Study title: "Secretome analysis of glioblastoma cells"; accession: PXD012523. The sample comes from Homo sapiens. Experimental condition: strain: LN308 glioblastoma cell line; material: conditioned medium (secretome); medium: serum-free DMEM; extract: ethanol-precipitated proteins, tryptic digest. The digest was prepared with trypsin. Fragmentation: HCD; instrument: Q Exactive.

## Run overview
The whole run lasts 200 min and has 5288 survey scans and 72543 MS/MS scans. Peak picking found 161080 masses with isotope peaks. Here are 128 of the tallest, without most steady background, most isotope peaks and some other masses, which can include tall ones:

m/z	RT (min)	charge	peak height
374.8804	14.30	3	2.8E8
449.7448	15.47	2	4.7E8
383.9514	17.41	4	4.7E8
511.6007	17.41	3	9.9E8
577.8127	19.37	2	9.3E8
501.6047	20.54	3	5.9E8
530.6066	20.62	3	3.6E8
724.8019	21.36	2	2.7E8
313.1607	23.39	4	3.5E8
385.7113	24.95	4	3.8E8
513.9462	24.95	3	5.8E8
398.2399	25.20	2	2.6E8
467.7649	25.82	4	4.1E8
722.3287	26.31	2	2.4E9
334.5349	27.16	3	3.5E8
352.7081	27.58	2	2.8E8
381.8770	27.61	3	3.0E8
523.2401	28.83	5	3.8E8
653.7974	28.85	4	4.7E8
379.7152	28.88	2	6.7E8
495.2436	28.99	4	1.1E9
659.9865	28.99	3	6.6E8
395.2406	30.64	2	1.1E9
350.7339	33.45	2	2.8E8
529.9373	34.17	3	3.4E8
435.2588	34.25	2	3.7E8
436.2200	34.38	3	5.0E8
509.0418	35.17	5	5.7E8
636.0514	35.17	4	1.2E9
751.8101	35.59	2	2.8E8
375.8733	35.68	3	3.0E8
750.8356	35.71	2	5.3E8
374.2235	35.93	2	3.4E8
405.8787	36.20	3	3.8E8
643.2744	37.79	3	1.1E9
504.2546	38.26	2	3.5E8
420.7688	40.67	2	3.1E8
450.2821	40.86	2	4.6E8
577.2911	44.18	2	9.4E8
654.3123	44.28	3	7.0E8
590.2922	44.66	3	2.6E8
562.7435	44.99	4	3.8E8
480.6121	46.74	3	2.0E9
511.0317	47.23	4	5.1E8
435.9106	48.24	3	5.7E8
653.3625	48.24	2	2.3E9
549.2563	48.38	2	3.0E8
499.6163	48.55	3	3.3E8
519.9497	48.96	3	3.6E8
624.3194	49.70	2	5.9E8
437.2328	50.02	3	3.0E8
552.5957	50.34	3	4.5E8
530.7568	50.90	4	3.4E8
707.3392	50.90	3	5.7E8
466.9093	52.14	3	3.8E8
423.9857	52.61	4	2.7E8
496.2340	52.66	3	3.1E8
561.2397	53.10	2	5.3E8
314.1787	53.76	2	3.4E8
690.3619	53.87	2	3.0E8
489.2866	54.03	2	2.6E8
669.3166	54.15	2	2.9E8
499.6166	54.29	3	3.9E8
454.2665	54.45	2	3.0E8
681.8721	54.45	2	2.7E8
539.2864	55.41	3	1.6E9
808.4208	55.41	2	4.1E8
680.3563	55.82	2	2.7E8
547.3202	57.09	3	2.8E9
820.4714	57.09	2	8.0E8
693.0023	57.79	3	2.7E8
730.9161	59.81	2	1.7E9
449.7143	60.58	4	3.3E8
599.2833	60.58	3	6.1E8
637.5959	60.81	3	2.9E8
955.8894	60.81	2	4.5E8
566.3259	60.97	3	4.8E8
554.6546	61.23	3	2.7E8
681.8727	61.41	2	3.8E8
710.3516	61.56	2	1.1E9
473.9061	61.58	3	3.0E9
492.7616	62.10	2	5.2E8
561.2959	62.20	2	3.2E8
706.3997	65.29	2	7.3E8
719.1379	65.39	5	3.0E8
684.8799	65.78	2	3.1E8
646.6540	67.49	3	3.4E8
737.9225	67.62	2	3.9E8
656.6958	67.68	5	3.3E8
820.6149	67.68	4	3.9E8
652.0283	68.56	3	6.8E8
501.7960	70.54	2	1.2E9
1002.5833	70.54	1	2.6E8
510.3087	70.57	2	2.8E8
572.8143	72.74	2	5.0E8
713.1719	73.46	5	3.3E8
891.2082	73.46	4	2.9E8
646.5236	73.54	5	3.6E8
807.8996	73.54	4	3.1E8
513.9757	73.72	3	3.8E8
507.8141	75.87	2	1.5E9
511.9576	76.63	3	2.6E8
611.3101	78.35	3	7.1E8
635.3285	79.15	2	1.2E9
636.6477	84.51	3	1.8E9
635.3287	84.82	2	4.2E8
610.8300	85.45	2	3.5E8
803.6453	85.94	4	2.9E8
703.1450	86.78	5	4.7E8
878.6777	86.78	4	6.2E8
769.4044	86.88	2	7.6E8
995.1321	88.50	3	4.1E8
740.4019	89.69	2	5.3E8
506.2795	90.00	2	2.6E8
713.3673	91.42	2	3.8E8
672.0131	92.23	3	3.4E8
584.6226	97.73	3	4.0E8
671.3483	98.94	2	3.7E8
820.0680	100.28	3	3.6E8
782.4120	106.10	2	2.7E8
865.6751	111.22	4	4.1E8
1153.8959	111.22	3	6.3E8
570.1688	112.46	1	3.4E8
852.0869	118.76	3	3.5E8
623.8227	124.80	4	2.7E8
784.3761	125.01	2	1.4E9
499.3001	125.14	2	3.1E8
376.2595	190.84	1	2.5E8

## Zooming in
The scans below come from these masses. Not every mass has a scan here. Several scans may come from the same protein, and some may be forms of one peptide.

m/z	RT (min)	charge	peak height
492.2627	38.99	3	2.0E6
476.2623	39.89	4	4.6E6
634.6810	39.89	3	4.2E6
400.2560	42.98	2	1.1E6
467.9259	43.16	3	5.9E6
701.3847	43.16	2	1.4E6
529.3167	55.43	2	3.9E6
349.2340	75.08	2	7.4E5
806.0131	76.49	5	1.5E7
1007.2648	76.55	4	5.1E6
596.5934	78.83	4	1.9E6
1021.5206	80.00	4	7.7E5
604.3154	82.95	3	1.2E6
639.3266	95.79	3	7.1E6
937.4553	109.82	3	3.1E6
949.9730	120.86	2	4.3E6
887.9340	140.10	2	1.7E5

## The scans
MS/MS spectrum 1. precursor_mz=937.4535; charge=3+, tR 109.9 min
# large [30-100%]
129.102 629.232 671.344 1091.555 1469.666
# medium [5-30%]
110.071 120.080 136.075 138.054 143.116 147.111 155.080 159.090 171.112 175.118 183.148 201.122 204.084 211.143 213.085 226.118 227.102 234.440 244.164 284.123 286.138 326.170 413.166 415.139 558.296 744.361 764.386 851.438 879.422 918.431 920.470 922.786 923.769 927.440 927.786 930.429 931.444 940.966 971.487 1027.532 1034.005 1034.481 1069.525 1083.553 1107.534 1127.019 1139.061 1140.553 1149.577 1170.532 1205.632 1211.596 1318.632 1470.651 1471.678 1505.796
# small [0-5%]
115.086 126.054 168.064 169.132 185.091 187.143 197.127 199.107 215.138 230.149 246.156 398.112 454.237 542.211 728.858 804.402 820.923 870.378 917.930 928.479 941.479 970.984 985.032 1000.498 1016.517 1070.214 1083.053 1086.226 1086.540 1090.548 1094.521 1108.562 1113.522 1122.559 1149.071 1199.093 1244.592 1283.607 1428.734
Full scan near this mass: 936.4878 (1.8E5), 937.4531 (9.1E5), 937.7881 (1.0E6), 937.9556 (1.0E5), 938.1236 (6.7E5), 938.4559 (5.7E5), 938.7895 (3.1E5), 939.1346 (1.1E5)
Proposed peptide: C[+39.9949]DRVDQLTAQLADLAARGEGESPQAR (70%)
Source protein: Vinculin (VCL, P18206), if the peptide is right
Annotation: [(671.344, "y13 2+"), (629.232, "b5"), (1091.555, "y21 2+"), (1469.666, "b13"), (175.118, "y1"), (558.296, "y5"), (851.438, "y24 3+"), (931.444, "precursor-H2O 3+"), (1127.019, "b21 2+"), (1170.532, "b10"), (744.361, "y7"), (1027.532, "y20 2+"), (930.429, "y9"), (1034.005, "b19 2+"), (940.966, "b17 2+"), (1140.553, "y11-NH3"), (920.470, "y18 2+"), (764.386, "y15 2+"), (226.118, "int(PQ)"), (1149.577, "y22 2+ isotope"), (1211.596, "y12-NH3"), (1318.632, "b25 2+"), (415.139, "b3"), (215.138, "int(LT)"), (870.378, "b7"), (197.127, "int(LT-H2O)"), (970.984, "y19 2+"), (1283.607, "b11"), (1086.540, "y10"), (1083.053, "y21-NH3 2+"), (1149.071, "y22 2+"), (398.112, "b3-NH3"), (185.091, "int(SP)"), (728.858, "y14 2+"), (820.923, "y16 2+"), (187.143, "int(LT-CO)"), (454.237, "y4-NH3"), (246.156, "y2")]

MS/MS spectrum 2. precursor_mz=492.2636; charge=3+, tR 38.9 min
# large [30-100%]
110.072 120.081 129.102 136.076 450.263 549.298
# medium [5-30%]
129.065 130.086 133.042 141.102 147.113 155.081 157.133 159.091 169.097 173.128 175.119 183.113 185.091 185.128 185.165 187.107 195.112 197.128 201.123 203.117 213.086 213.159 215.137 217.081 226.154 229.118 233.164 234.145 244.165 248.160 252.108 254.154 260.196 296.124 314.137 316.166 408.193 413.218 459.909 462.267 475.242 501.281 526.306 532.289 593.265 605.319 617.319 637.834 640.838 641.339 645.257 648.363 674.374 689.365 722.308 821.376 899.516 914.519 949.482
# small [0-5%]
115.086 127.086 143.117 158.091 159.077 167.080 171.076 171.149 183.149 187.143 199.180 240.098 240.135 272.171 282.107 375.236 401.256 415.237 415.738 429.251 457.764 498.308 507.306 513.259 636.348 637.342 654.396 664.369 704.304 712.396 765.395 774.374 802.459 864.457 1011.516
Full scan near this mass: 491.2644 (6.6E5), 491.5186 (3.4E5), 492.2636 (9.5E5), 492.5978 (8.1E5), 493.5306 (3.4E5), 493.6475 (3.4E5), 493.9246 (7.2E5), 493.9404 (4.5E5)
Proposed peptide: PPAFIKVENAC[+57.0215]TK (99%)
Source protein: Vinculin (VCL, P18206)
Annotation: [(129.102, "y1-H2O"), (120.081, "immonium F"), (147.113, "y1"), (689.365, "y12 2+"), (316.166, "int(PAF)"), (130.086, "y1-NH3"), (459.909, "y12 3+"), (821.376, "y7"), (526.306, "b5"), (722.308, "y6"), (593.265, "y5"), (605.319, "y10 2+"), (949.482, "y8"), (641.339, "y11 2+ isotope"), (413.218, "b4"), (133.042, "immonium C(cam)"), (248.160, "y2"), (640.838, "y11 2+"), (408.193, "y3"), (475.242, "y8 2+"), (195.112, "b2"), (704.304, "y6-H2O"), (654.396, "b6"), (498.308, "a5"), (429.251, "int(PAFI)")]

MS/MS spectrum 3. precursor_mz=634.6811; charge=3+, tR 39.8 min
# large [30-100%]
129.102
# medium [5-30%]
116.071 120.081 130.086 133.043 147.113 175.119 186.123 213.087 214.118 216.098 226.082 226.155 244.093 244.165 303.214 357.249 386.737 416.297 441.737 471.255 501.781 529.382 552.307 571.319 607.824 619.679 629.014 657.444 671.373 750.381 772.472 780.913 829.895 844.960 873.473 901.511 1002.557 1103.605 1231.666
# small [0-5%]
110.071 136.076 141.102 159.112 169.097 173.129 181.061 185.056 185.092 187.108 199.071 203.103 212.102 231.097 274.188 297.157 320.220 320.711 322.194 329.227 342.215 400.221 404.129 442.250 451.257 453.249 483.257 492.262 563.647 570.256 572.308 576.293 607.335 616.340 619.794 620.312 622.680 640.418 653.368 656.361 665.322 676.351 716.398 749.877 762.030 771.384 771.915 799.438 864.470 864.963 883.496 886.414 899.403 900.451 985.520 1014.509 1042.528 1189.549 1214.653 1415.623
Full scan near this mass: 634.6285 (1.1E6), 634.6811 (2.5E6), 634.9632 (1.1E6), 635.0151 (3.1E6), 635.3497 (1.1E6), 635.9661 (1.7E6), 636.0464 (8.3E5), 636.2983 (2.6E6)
Proposed peptide: [+57.0215]-VGKETVQTTEDQILKR (85%)
Source protein: Vinculin (VCL, P18206)
Annotation: [(129.102, "a1"), (175.119, "y1"), (901.511, "y7"), (873.473, "y15 2+"), (1103.605, "y9"), (772.472, "y6"), (1002.557, "y8"), (186.123, "a2"), (657.444, "y5"), (416.297, "y3"), (216.098, "int(DQ-CO)"), (214.118, "b2"), (244.093, "int(DQ)"), (529.382, "y4"), (780.913, "y13 2+"), (303.214, "y2"), (671.373, "b6"), (844.960, "y14 2+"), (213.087, "int(ET-H2O)"), (607.824, "y10-NH3 2+"), (629.014, "precursor-NH3 3+"), (386.737, "y6 2+"), (1231.666, "y10"), (441.737, "b8-H2O 2+"), (501.781, "y8 2+"), (552.307, "y9 2+"), (471.255, "b4"), (185.092, "int(TT-H2O)"), (492.262, "b9-H2O 2+"), (320.711, "y5-NH3 2+"), (716.398, "y12 2+"), (607.335, "y10-H2O 2+"), (864.963, "y15-NH3 2+"), (400.221, "b7 2+"), (231.097, "int(ET)"), (442.250, "y7-H2O 2+"), (572.308, "b5"), (799.438, "b7"), (653.368, "b6-H2O"), (616.340, "y10 2+"), (864.470, "b15 2+"), (640.418, "y5-NH3"), (985.520, "y8-NH3"), (1214.653, "y10-NH3"), (203.103, "int(TT)"), (563.647, "y14 3+"), (451.257, "y7 2+"), (883.496, "y7-H2O"), (329.227, "y5 2+"), (342.215, "b3"), (771.915, "y13-H2O 2+"), (453.249, "b4-H2O")]

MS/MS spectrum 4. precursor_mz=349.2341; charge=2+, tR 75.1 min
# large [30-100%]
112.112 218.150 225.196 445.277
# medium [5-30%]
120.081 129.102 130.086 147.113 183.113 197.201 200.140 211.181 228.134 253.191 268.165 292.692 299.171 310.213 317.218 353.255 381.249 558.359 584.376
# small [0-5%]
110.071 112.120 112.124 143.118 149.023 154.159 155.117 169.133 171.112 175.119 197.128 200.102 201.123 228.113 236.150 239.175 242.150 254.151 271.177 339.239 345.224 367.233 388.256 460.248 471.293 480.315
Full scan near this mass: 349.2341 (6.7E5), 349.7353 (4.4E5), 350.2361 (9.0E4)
Proposed peptide: [+26.0157]-ILGAVAK (85%)
Source protein: Vinculin (VCL, P18206) (or a close relative)
Annotation: [(112.112, "a1"), (225.196, "a2"), (445.277, "y5"), (218.150, "y2"), (129.102, "y1-H2O"), (228.134, "int(GAV)"), (381.249, "b4"), (147.113, "y1"), (130.086, "y1-NH3"), (310.213, "b3"), (253.191, "b2"), (317.218, "y3"), (200.140, "y2-H2O"), (299.171, "int(GAVA)"), (558.359, "y6"), (353.255, "a4"), (171.112, "int(LG)"), (388.256, "y4"), (242.150, "int(LGA)"), (201.123, "y2-NH3"), (143.118, "int(LG-CO)"), (480.315, "b5")]

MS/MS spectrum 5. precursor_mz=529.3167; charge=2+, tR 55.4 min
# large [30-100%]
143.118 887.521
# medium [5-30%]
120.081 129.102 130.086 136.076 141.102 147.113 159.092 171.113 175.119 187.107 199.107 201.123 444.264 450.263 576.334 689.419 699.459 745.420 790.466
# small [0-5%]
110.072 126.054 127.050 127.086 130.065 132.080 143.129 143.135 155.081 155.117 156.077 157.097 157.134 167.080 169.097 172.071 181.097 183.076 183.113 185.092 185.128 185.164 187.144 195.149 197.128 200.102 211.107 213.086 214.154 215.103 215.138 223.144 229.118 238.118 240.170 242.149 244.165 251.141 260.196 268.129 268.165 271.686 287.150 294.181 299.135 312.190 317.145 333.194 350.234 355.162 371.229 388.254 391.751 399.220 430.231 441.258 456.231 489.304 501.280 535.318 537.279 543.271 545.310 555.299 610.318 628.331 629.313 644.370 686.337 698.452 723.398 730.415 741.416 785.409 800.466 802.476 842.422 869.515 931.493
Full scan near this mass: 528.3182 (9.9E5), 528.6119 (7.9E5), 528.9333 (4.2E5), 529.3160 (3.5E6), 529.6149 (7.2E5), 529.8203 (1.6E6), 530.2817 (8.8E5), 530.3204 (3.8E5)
Proposed peptide: [+57.0215]-IPTISTQLK (90%)
Source protein: Vinculin (VCL, P18206)
Annotation: [(143.118, "a1"), (887.521, "y8"), (129.102, "y1-H2O"), (790.466, "y7"), (444.264, "y8 2+"), (689.419, "y6"), (576.334, "y5"), (147.113, "y1"), (201.123, "int(IS)"), (199.107, "int(PT)"), (171.113, "b1"), (130.086, "y1-NH3"), (489.304, "y4"), (628.331, "int(PTISTQ)"), (181.097, "int(PT-H2O)"), (260.196, "y2"), (183.113, "int(IS-H2O)"), (294.181, "int(PTI-H2O)"), (430.231, "int(ISTQ)"), (869.515, "y8-H2O"), (187.144, "int(TI-CO)"), (240.170, "a2"), (388.254, "y3"), (399.220, "int(PTIS)"), (197.128, "int(TI-H2O)"), (242.149, "int(QL)"), (312.190, "int(PTI)"), (268.165, "b2"), (371.229, "y3-NH3"), (214.154, "int(QL-CO)"), (317.145, "int(STQ)"), (215.138, "int(TI)"), (299.135, "int(STQ-H2O)")]

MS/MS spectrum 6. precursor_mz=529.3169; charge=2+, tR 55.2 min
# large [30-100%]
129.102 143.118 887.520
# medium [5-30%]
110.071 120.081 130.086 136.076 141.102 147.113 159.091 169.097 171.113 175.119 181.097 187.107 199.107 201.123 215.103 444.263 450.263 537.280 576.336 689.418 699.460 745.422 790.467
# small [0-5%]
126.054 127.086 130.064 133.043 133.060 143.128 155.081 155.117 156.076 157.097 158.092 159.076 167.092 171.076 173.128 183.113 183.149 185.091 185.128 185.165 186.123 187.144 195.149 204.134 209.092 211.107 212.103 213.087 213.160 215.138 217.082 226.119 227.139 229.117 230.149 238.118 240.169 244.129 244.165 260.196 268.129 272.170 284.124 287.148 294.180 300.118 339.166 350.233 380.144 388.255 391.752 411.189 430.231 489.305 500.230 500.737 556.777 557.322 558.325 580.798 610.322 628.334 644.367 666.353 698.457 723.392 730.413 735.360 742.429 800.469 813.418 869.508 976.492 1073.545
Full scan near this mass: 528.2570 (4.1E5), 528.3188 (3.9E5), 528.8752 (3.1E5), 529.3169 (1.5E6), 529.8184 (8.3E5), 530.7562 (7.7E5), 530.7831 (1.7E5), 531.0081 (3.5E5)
Same precursor as scan 5 and at about the same time. Shared peaks include that scan's y2, y3, y4, y5, y6, y7, y8 and y8 2+.
Proposed peptide: [+57.0215]-IPTISTQLK (90%)
Source protein: Vinculin (VCL, P18206)
Annotation: [(143.118, "a1"), (887.520, "y8"), (129.102, "y1-H2O"), (444.263, "y8 2+"), (790.467, "y7"), (576.336, "y5"), (689.418, "y6"), (147.113, "y1"), (171.113, "b1"), (130.086, "y1-NH3"), (489.305, "y4"), (628.334, "int(PTISTQ)"), (869.508, "y8-H2O"), (260.196, "y2"), (558.325, "y5-H2O"), (430.231, "int(ISTQ)"), (240.169, "a2"), (388.255, "y3")]

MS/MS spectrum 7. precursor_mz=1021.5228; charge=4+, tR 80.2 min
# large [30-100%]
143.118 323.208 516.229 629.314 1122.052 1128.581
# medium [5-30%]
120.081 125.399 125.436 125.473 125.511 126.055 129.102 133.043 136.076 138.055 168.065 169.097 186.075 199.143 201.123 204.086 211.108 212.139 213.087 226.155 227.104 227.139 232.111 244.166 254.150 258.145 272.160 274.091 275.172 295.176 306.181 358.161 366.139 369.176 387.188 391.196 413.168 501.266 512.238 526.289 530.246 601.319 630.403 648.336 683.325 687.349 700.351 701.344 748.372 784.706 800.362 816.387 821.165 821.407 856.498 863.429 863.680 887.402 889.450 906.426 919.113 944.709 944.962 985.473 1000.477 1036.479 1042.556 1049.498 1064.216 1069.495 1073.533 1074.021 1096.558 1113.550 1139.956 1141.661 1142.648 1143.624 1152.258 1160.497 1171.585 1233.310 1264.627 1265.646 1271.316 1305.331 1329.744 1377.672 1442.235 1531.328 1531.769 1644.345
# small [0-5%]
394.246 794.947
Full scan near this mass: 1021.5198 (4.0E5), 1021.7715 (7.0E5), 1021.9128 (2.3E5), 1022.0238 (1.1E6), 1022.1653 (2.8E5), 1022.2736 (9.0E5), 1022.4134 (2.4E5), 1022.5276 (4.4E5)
Proposed peptide: [+57.0215]-LTDELAPPKPPLPEGEVPPPRPPPPEEKDEEFPEQK (35%)
Source protein: Vinculin (VCL, P18206), if the peptide is right
Annotation: [(1128.581, "y30 3+"), (143.118, "a1"), (1122.052, "y19 2+"), (516.229, "b4"), (629.314, "b5"), (323.208, "int(PPK)"), (700.351, "b6"), (501.266, "y4"), (272.160, "b2"), (226.155, "int(PK)"), (1152.258, "y31 3+"), (387.188, "b3"), (358.161, "int(DEL)"), (748.372, "y19 3+"), (1329.744, "b12"), (120.081, "immonium F"), (129.102, "y1-H2O"), (244.166, "a2"), (1377.672, "y24 2+"), (512.238, "int(PEGEV)"), (601.319, "a5"), (1113.550, "y19-NH3 2+"), (648.336, "y5"), (906.426, "y7"), (275.172, "y2"), (1271.316, "y34 3+"), (1073.533, "y18 2+"), (1264.627, "y22 2+"), (169.097, "int(AP)"), (369.176, "b3-H2O"), (258.145, "y2-NH3"), (227.104, "int(PE)"), (1171.585, "y20 2+"), (413.168, "int(PEGE)"), (254.150, "b2-H2O"), (394.246, "int(APPK)")]

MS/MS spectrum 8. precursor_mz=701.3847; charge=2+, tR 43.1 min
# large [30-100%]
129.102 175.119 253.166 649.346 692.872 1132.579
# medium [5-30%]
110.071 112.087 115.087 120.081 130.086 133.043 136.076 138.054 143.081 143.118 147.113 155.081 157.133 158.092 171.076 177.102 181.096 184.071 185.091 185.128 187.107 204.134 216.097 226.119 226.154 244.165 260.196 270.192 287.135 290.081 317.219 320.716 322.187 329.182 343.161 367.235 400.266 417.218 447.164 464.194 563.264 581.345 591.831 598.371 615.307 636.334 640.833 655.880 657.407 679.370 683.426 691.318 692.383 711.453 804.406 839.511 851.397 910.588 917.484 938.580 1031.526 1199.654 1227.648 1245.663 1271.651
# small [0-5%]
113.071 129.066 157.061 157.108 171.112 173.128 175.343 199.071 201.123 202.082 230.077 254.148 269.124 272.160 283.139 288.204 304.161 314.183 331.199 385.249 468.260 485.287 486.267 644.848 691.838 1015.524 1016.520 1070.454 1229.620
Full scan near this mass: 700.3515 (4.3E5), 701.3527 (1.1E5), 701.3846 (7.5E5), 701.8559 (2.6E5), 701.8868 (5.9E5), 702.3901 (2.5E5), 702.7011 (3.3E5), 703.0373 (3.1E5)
Proposed peptide: IRTNLLQVC[+57.0215]ER (99%)
Source protein: Vinculin (VCL, P18206)
Annotation: [(175.119, "y1"), (253.166, "b2-NH3"), (1132.579, "y9"), (692.872, "precursor-NH3 2+"), (692.383, "precursor-H2O 2+"), (133.043, "immonium C(cam)"), (804.406, "y6"), (1227.648, "b10"), (839.511, "b7"), (691.318, "y5"), (938.580, "b8"), (270.192, "b2"), (447.164, "y3-NH3"), (158.092, "y1-NH3"), (1031.526, "y8"), (711.453, "b6"), (563.264, "y4"), (917.484, "y7"), (464.194, "y3"), (1199.654, "a10"), (112.087, "immonium R-NH3"), (329.182, "int(TNL)"), (910.588, "a8"), (636.334, "y10-NH3 2+"), (1271.651, "y10-NH3"), (598.371, "b5"), (287.135, "y2-NH3"), (581.345, "b5-NH3"), (644.848, "y10 2+"), (157.108, "y1-H2O"), (485.287, "b4"), (468.260, "b4-NH3"), (304.161, "y2")]

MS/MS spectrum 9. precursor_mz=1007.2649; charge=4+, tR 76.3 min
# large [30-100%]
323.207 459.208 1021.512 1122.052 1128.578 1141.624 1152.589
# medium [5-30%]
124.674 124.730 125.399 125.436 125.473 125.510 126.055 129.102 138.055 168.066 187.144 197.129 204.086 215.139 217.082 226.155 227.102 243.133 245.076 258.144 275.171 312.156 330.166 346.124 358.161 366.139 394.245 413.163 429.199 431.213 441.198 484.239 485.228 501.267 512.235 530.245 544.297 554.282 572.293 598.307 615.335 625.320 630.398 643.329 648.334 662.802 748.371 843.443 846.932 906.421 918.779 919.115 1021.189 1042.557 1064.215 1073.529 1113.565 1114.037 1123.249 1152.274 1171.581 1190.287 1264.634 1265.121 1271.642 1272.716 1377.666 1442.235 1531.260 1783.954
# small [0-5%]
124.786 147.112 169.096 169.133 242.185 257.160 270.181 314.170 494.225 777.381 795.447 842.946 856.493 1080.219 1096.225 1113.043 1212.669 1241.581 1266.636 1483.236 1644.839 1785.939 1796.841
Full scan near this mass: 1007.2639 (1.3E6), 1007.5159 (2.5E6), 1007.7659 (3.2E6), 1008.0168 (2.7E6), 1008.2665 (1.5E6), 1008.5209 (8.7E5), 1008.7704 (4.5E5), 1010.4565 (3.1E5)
Proposed peptide: LTDELAPPKPPLPEGEVPPPRPPPPEEKDEEFPEQK (99%)
Source protein: Vinculin (VCL, P18206)
Annotation: [(1122.052, "y19 2+"), (1128.578, "y30 3+"), (323.207, "int(PPK)"), (459.208, "b4"), (1141.624, "b11-H2O"), (501.267, "y4"), (643.329, "b6"), (748.371, "y19 3+"), (1272.716, "b12"), (512.235, "int(PEGEV)"), (1531.260, "y27 2+"), (358.161, "int(DEL)"), (572.293, "b5"), (625.320, "b6-H2O"), (630.398, "int(PPKPPL)"), (346.124, "int(TDE)"), (245.076, "int(DE)"), (226.155, "int(PK)"), (648.334, "y5"), (919.115, "y24 3+ isotope"), (544.297, "a5"), (129.102, "y1-H2O"), (1073.529, "y18 2+"), (330.166, "b3"), (1377.666, "y24 2+"), (215.139, "b2"), (413.163, "int(PEGE)"), (429.199, "int(DELA)"), (187.144, "a2"), (906.421, "y7"), (615.335, "a6"), (275.171, "y2"), (441.198, "b4-H2O"), (1171.581, "y20 2+"), (431.213, "a4"), (312.156, "b3-H2O"), (1783.954, "b17"), (227.102, "int(PE)"), (484.239, "y4-NH3"), (394.245, "int(APPK)"), (258.144, "y2-NH3"), (217.082, "int(TD)"), (197.129, "b2-H2O"), (918.779, "y24 3+"), (554.282, "b5-H2O"), (843.443, "b16 2+ isotope"), (243.133, "int(EL)"), (169.096, "int(AP)"), (842.946, "b16 2+"), (1096.225, "y29 3+"), (1113.043, "y19-H2O 2+"), (777.381, "y6"), (147.112, "y1"), (314.170, "int(ELA)"), (257.160, "y2-H2O")]

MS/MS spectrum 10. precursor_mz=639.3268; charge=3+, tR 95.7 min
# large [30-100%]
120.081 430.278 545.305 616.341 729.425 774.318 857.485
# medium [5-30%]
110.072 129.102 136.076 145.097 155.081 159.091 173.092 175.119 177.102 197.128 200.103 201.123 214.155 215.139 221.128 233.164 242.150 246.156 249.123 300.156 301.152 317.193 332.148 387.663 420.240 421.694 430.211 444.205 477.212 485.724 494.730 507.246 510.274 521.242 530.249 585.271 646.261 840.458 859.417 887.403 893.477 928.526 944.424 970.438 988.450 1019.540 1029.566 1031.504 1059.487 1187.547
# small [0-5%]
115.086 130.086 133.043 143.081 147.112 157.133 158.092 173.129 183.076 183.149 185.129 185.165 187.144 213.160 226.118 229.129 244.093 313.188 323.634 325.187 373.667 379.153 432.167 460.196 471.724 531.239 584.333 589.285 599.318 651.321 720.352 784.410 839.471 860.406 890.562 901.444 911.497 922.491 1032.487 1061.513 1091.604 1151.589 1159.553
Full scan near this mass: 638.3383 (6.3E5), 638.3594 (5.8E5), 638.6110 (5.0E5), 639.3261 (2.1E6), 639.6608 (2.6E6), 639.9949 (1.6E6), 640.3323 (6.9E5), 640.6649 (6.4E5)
Proposed peptide: C[+57.0215]DRVDQLTAQLADLAAR (99%)
Source protein: Vinculin (VCL, P18206)
Annotation: [(616.341, "y6"), (729.425, "y7"), (774.318, "b6"), (430.278, "y4"), (545.305, "y5"), (857.485, "y8"), (485.724, "b8-H2O 2+"), (887.403, "b7"), (928.526, "y9"), (646.261, "b5"), (387.663, "b6 2+"), (175.119, "y1"), (494.730, "b8 2+"), (200.103, "int(AQ)"), (840.458, "y8-NH3"), (988.450, "b8"), (1187.547, "b10"), (1059.487, "b9"), (317.193, "y3"), (173.092, "int(TA)"), (1029.566, "y10"), (197.128, "int(LT-H2O)"), (246.156, "y2"), (521.242, "b9-H2O 2+"), (420.240, "y8-H2O 2+"), (444.205, "b7 2+"), (970.438, "b8-H2O"), (145.097, "int(TA-CO)"), (300.156, "int(LAD)"), (530.249, "b9 2+"), (215.139, "int(LT)"), (301.152, "int(TAQ)"), (585.271, "b10-H2O 2+"), (214.155, "int(QL-CO)"), (242.150, "int(QL)"), (155.081, "int(TA-H2O)"), (133.043, "a1"), (839.471, "y8-H2O"), (185.129, "int(LA)"), (244.093, "int(DQ)"), (531.239, "b4"), (158.092, "y1-NH3"), (157.133, "int(LA-CO)"), (911.497, "y9-NH3"), (313.188, "int(AQL)"), (323.634, "b5 2+"), (187.144, "int(LT-CO)"), (1159.553, "a10"), (115.086, "int(AA-CO)"), (599.318, "y6-NH3"), (229.129, "y2-NH3"), (379.153, "b6-NH3 2+"), (143.081, "int(AA)"), (432.167, "b3")]

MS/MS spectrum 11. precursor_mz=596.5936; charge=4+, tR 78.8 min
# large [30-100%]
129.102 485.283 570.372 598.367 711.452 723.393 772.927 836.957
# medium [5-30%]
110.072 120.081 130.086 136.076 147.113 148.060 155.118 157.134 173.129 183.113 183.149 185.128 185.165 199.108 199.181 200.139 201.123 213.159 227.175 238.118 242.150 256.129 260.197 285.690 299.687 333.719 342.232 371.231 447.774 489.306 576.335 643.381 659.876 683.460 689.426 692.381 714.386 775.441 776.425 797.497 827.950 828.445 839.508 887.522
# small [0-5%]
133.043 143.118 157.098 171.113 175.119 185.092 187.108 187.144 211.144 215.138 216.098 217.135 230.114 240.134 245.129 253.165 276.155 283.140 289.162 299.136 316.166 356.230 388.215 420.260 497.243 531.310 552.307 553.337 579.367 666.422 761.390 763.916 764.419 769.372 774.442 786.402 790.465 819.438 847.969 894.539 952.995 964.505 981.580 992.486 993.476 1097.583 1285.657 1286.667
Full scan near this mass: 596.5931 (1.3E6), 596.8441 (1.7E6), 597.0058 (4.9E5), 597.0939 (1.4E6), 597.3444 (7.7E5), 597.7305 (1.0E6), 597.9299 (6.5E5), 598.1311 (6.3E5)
Compared with scan 8, the neutral mass is about 981.59 Da heavier. Recurring here: scan 8's b4, b5, b6 and b7.
Proposed peptide: IRTNLLQVC[+57.0215]ERIPTISTQLK (99%)
Source protein: Vinculin (VCL, P18206)
Annotation: [(598.367, "b5"), (129.102, "y1-H2O"), (772.927, "y13 2+"), (723.393, "y12 2+"), (485.283, "b4"), (570.372, "a5"), (711.452, "b6"), (836.957, "y14 2+"), (147.113, "y1"), (828.445, "y14-NH3 2+"), (839.508, "b7"), (199.181, "int(LL-CO)"), (576.335, "y5"), (260.197, "y2"), (130.086, "y1-NH3"), (683.460, "a6"), (887.522, "y8"), (242.150, "int(LQ)"), (173.129, "int(IS-CO)"), (489.306, "y4"), (692.381, "b11 2+"), (227.175, "int(LL)"), (643.381, "y11 2+"), (183.149, "int(IP-CO)"), (183.113, "int(IS-H2O)"), (299.687, "b5 2+"), (201.123, "int(IS)"), (199.108, "int(PT)"), (371.231, "y3-NH3"), (689.426, "y6"), (827.950, "y14-H2O 2+"), (714.386, "y12-H2O 2+"), (230.114, "int(TQ)"), (764.419, "y13-NH3 2+"), (763.916, "y13-H2O 2+"), (847.969, "b14 2+"), (171.113, "int(PT-CO)"), (187.144, "int(TI-CO)"), (211.144, "int(IP)"), (790.465, "y7"), (133.043, "immonium C(cam)"), (215.138, "int(TI)"), (253.165, "b2-NH3"), (216.098, "int(TN)"), (356.230, "b6 2+"), (420.260, "b7 2+")]

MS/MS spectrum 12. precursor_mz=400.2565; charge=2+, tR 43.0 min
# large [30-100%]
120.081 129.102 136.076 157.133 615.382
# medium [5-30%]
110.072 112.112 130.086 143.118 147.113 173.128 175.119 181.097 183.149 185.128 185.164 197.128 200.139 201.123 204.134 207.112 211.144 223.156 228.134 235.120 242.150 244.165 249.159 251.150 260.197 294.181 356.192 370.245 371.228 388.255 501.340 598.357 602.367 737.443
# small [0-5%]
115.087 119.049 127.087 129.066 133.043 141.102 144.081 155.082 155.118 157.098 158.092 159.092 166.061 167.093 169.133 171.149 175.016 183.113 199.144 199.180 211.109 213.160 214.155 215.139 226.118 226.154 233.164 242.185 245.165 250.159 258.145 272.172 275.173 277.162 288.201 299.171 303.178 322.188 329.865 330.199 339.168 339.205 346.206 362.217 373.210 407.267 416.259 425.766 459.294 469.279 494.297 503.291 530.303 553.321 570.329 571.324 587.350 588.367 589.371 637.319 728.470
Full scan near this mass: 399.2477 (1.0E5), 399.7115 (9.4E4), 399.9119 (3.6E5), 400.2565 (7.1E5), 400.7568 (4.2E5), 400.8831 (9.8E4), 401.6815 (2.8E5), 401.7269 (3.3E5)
Proposed peptide: AINLQIK (99%)
Source protein: Plexin-A2 (PLXNA2, O75051)
Annotation: [(157.133, "a2"), (129.102, "y1-H2O"), (615.382, "y5"), (147.113, "y1"), (356.192, "int(NLQ)"), (130.086, "y1-NH3"), (185.128, "b2"), (260.197, "y2"), (501.340, "y4"), (598.357, "y5-NH3"), (371.228, "y3-NH3"), (388.255, "y3"), (370.245, "y3-H2O"), (469.279, "int(INLQ)"), (242.185, "y2-H2O"), (728.470, "y6"), (299.171, "b3")]

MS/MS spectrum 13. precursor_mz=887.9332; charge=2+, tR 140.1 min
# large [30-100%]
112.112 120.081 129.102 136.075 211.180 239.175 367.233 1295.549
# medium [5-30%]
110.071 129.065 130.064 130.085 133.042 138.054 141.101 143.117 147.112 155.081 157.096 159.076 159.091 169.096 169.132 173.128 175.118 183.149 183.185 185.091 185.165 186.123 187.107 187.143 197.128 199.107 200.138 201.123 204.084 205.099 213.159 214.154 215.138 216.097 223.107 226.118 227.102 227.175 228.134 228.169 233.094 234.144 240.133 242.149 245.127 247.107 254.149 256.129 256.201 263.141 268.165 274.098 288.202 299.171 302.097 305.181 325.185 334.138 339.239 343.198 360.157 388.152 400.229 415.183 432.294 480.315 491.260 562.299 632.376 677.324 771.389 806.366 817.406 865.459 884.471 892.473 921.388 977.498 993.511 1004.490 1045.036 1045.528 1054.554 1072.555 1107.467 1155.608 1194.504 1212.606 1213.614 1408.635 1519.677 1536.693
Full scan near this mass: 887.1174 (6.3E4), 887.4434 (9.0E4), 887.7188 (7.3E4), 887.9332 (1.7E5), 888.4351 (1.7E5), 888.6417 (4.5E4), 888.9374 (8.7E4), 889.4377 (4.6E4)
Proposed peptide: [+26.0157]-VLQLTSWDEDAWASK (85%)
Source protein: Vinculin (VCL, P18206)
Annotation: [(367.233, "b3"), (211.180, "a2"), (129.102, "y1-H2O"), (239.175, "b2"), (1295.549, "y11"), (159.091, "immonium W"), (1194.504, "y10"), (1408.635, "y12"), (491.260, "y4"), (234.144, "y2"), (305.181, "y3"), (921.388, "y8"), (480.315, "b4"), (562.299, "y5"), (1107.467, "y9"), (147.112, "y1"), (1519.677, "y13-NH3"), (806.366, "y7"), (325.185, "int(QLT-H2O)"), (339.239, "a3"), (1536.693, "y13"), (677.324, "y6"), (130.085, "y1-NH3"), (343.198, "int(QLT)")]

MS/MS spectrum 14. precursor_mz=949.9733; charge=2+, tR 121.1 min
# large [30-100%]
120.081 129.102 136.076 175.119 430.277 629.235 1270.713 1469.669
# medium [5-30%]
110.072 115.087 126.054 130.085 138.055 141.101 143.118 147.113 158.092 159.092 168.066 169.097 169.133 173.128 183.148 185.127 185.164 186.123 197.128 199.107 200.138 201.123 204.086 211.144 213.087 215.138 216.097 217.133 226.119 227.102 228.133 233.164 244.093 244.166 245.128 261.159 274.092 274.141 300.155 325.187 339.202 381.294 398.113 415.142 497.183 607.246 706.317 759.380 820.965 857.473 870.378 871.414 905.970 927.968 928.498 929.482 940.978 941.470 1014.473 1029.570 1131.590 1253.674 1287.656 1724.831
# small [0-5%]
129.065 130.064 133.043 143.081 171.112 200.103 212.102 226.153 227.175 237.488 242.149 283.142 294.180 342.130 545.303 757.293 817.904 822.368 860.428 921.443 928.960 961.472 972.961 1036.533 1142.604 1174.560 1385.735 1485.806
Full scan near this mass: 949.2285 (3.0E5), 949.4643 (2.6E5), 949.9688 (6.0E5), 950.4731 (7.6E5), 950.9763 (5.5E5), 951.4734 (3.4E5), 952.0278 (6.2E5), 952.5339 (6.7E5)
Compared with scan 10, the neutral mass is about 17.03 Da lighter. Recurring here: scan 10's y1, y4, y5 and y10. Moved by the same mass: that scan's b3 to 415.142, b5 to 629.235, b6 to 757.293, b7 to 870.378.
Proposed peptide: C[+39.9949]DRVDQLTAQLADLAAR (75%)
Source protein: Vinculin (VCL, P18206), if the peptide is right
Annotation: [(430.277, "y4"), (629.235, "b5"), (1469.669, "b13"), (1270.713, "y12"), (175.119, "y1"), (820.965, "y15 2+"), (1029.570, "y10"), (1724.831, "b16"), (158.092, "y1-NH3"), (398.113, "b3-NH3"), (415.142, "b3"), (497.183, "b4-NH3"), (870.378, "b7"), (300.155, "int(LAD)"), (1385.735, "y13"), (757.293, "b6"), (545.303, "y5")]

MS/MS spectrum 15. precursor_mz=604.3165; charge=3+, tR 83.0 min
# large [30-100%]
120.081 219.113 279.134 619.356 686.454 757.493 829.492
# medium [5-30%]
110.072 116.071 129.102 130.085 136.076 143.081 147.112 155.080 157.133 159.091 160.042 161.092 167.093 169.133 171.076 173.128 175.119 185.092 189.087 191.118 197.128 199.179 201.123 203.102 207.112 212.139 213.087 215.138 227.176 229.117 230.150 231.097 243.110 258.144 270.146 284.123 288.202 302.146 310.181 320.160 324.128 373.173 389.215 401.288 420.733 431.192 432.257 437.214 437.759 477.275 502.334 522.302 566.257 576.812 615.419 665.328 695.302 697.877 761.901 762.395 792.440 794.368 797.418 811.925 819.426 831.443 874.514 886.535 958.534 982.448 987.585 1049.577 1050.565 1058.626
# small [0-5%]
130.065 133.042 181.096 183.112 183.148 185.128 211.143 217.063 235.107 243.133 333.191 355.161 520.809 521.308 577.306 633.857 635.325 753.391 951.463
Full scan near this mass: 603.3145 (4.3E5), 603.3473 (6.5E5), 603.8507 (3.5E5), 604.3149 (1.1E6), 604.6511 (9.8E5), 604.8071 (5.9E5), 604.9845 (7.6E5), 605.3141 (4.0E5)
Proposed peptide: STVEELH[+57.0215]EPIPSLFR (75%)
Source protein: Twisted gastrulation protein homolog 1 (TWSG1, Q9GZX9), if the peptide is right
Annotation: [(120.081, "immonium F"), (619.356, "y5"), (829.492, "y7"), (175.119, "y1"), (762.395, "y12 2+"), (161.092, "a2"), (189.087, "b2"), (811.925, "y13 2+"), (576.812, "y9 2+"), (958.534, "y8"), (110.072, "immonium H"), (270.146, "b3-H2O"), (522.302, "y4"), (310.181, "y5 2+"), (171.076, "b2-H2O"), (566.257, "int(EELH[+57.0215])"), (437.214, "int(ELH[+57.0215])"), (982.448, "b8"), (697.877, "y11 2+"), (753.391, "y12-H2O 2+")]

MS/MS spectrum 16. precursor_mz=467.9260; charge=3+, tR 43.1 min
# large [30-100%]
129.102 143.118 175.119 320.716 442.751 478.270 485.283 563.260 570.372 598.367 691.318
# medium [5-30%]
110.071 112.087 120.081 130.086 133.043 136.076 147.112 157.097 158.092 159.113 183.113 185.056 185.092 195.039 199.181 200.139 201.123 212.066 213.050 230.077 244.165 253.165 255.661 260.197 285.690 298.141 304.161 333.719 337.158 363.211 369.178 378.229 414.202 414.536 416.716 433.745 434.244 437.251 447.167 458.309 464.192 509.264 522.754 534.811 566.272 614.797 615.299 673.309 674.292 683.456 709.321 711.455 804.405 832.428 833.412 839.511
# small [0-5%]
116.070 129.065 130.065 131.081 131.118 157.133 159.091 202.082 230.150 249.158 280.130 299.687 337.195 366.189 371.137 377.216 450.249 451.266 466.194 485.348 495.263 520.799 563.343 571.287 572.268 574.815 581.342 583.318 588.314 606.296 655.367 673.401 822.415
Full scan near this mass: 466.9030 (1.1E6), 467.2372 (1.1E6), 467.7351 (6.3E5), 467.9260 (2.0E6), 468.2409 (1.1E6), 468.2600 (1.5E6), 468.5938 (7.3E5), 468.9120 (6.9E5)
The same neutral mass as scan 8, at another charge and at about the same time. The peaks in common include scan 8's b6, b7, y1, y2, y3, y4, y5 and y6.
Proposed peptide: IRTNLLQVC[+57.0215]ER (99%)
Source protein: Vinculin (VCL, P18206)
Annotation: [(598.367, "b5"), (691.318, "y5"), (175.119, "y1"), (563.260, "y4"), (485.283, "b4"), (570.372, "a5"), (464.192, "y3"), (674.292, "y5-NH3"), (711.455, "b6"), (133.043, "immonium C(cam)"), (304.161, "y2"), (683.456, "a6"), (337.158, "y5-H2O 2+"), (673.309, "y5-H2O"), (447.167, "y3-NH3"), (839.511, "b7"), (112.087, "immonium R-NH3"), (804.405, "y6"), (253.165, "b2-NH3"), (158.092, "y1-NH3"), (581.342, "b5-NH3"), (299.687, "b5 2+")]

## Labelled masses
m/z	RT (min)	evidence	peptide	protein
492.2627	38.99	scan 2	PPAFIKVENAC[+57.0215]TK	VCL
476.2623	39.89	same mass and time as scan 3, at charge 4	[+57.0215]-VGKETVQTTEDQILKR	VCL
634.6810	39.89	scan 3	[+57.0215]-VGKETVQTTEDQILKR	VCL
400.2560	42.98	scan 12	AINLQIK	PLXNA2
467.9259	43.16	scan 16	IRTNLLQVC[+57.0215]ER	VCL
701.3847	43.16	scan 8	IRTNLLQVC[+57.0215]ER	VCL
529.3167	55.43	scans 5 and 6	[+57.0215]-IPTISTQLK	VCL
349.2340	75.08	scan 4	[+26.0157]-ILGAVAK	VCL (or a close relative)
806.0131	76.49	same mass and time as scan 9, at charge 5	LTDELAPPKPPLPEGEVPPPRPPPPEEKDEEFPEQK	VCL
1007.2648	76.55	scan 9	LTDELAPPKPPLPEGEVPPPRPPPPEEKDEEFPEQK	VCL
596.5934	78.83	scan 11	IRTNLLQVC[+57.0215]ERIPTISTQLK	VCL
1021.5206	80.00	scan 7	[+57.0215]-LTDELAPPKPPLPEGEVPPPRPPPPEEKDEEFPEQK (only a guess)	VCL, if the peptide is right
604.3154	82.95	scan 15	STVEELH[+57.0215]EPIPSLFR (uncertain)	TWSG1, if the peptide is right
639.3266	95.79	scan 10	C[+57.0215]DRVDQLTAQLADLAAR	VCL
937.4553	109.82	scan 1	C[+39.9949]DRVDQLTAQLADLAARGEGESPQAR (uncertain)	VCL, if the peptide is right
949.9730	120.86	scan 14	C[+39.9949]DRVDQLTAQLADLAAR (uncertain)	VCL, if the peptide is right
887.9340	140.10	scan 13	[+26.0157]-VLQLTSWDEDAWASK	VCL

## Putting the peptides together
- Scans 2, 3, 4, 5, 6, 8, 9, 10, 11, 13 and 16: 9 peptides of Vinculin (VCL, P18206). These scans cover residues 57-72, 75-87, 247-261, 545-561, 824-830, 854-889 and 1045-1064 of its 1134 residues. 1 of the peptides could also come from a close relative. Scans 1, 7 and 14 may belong here too.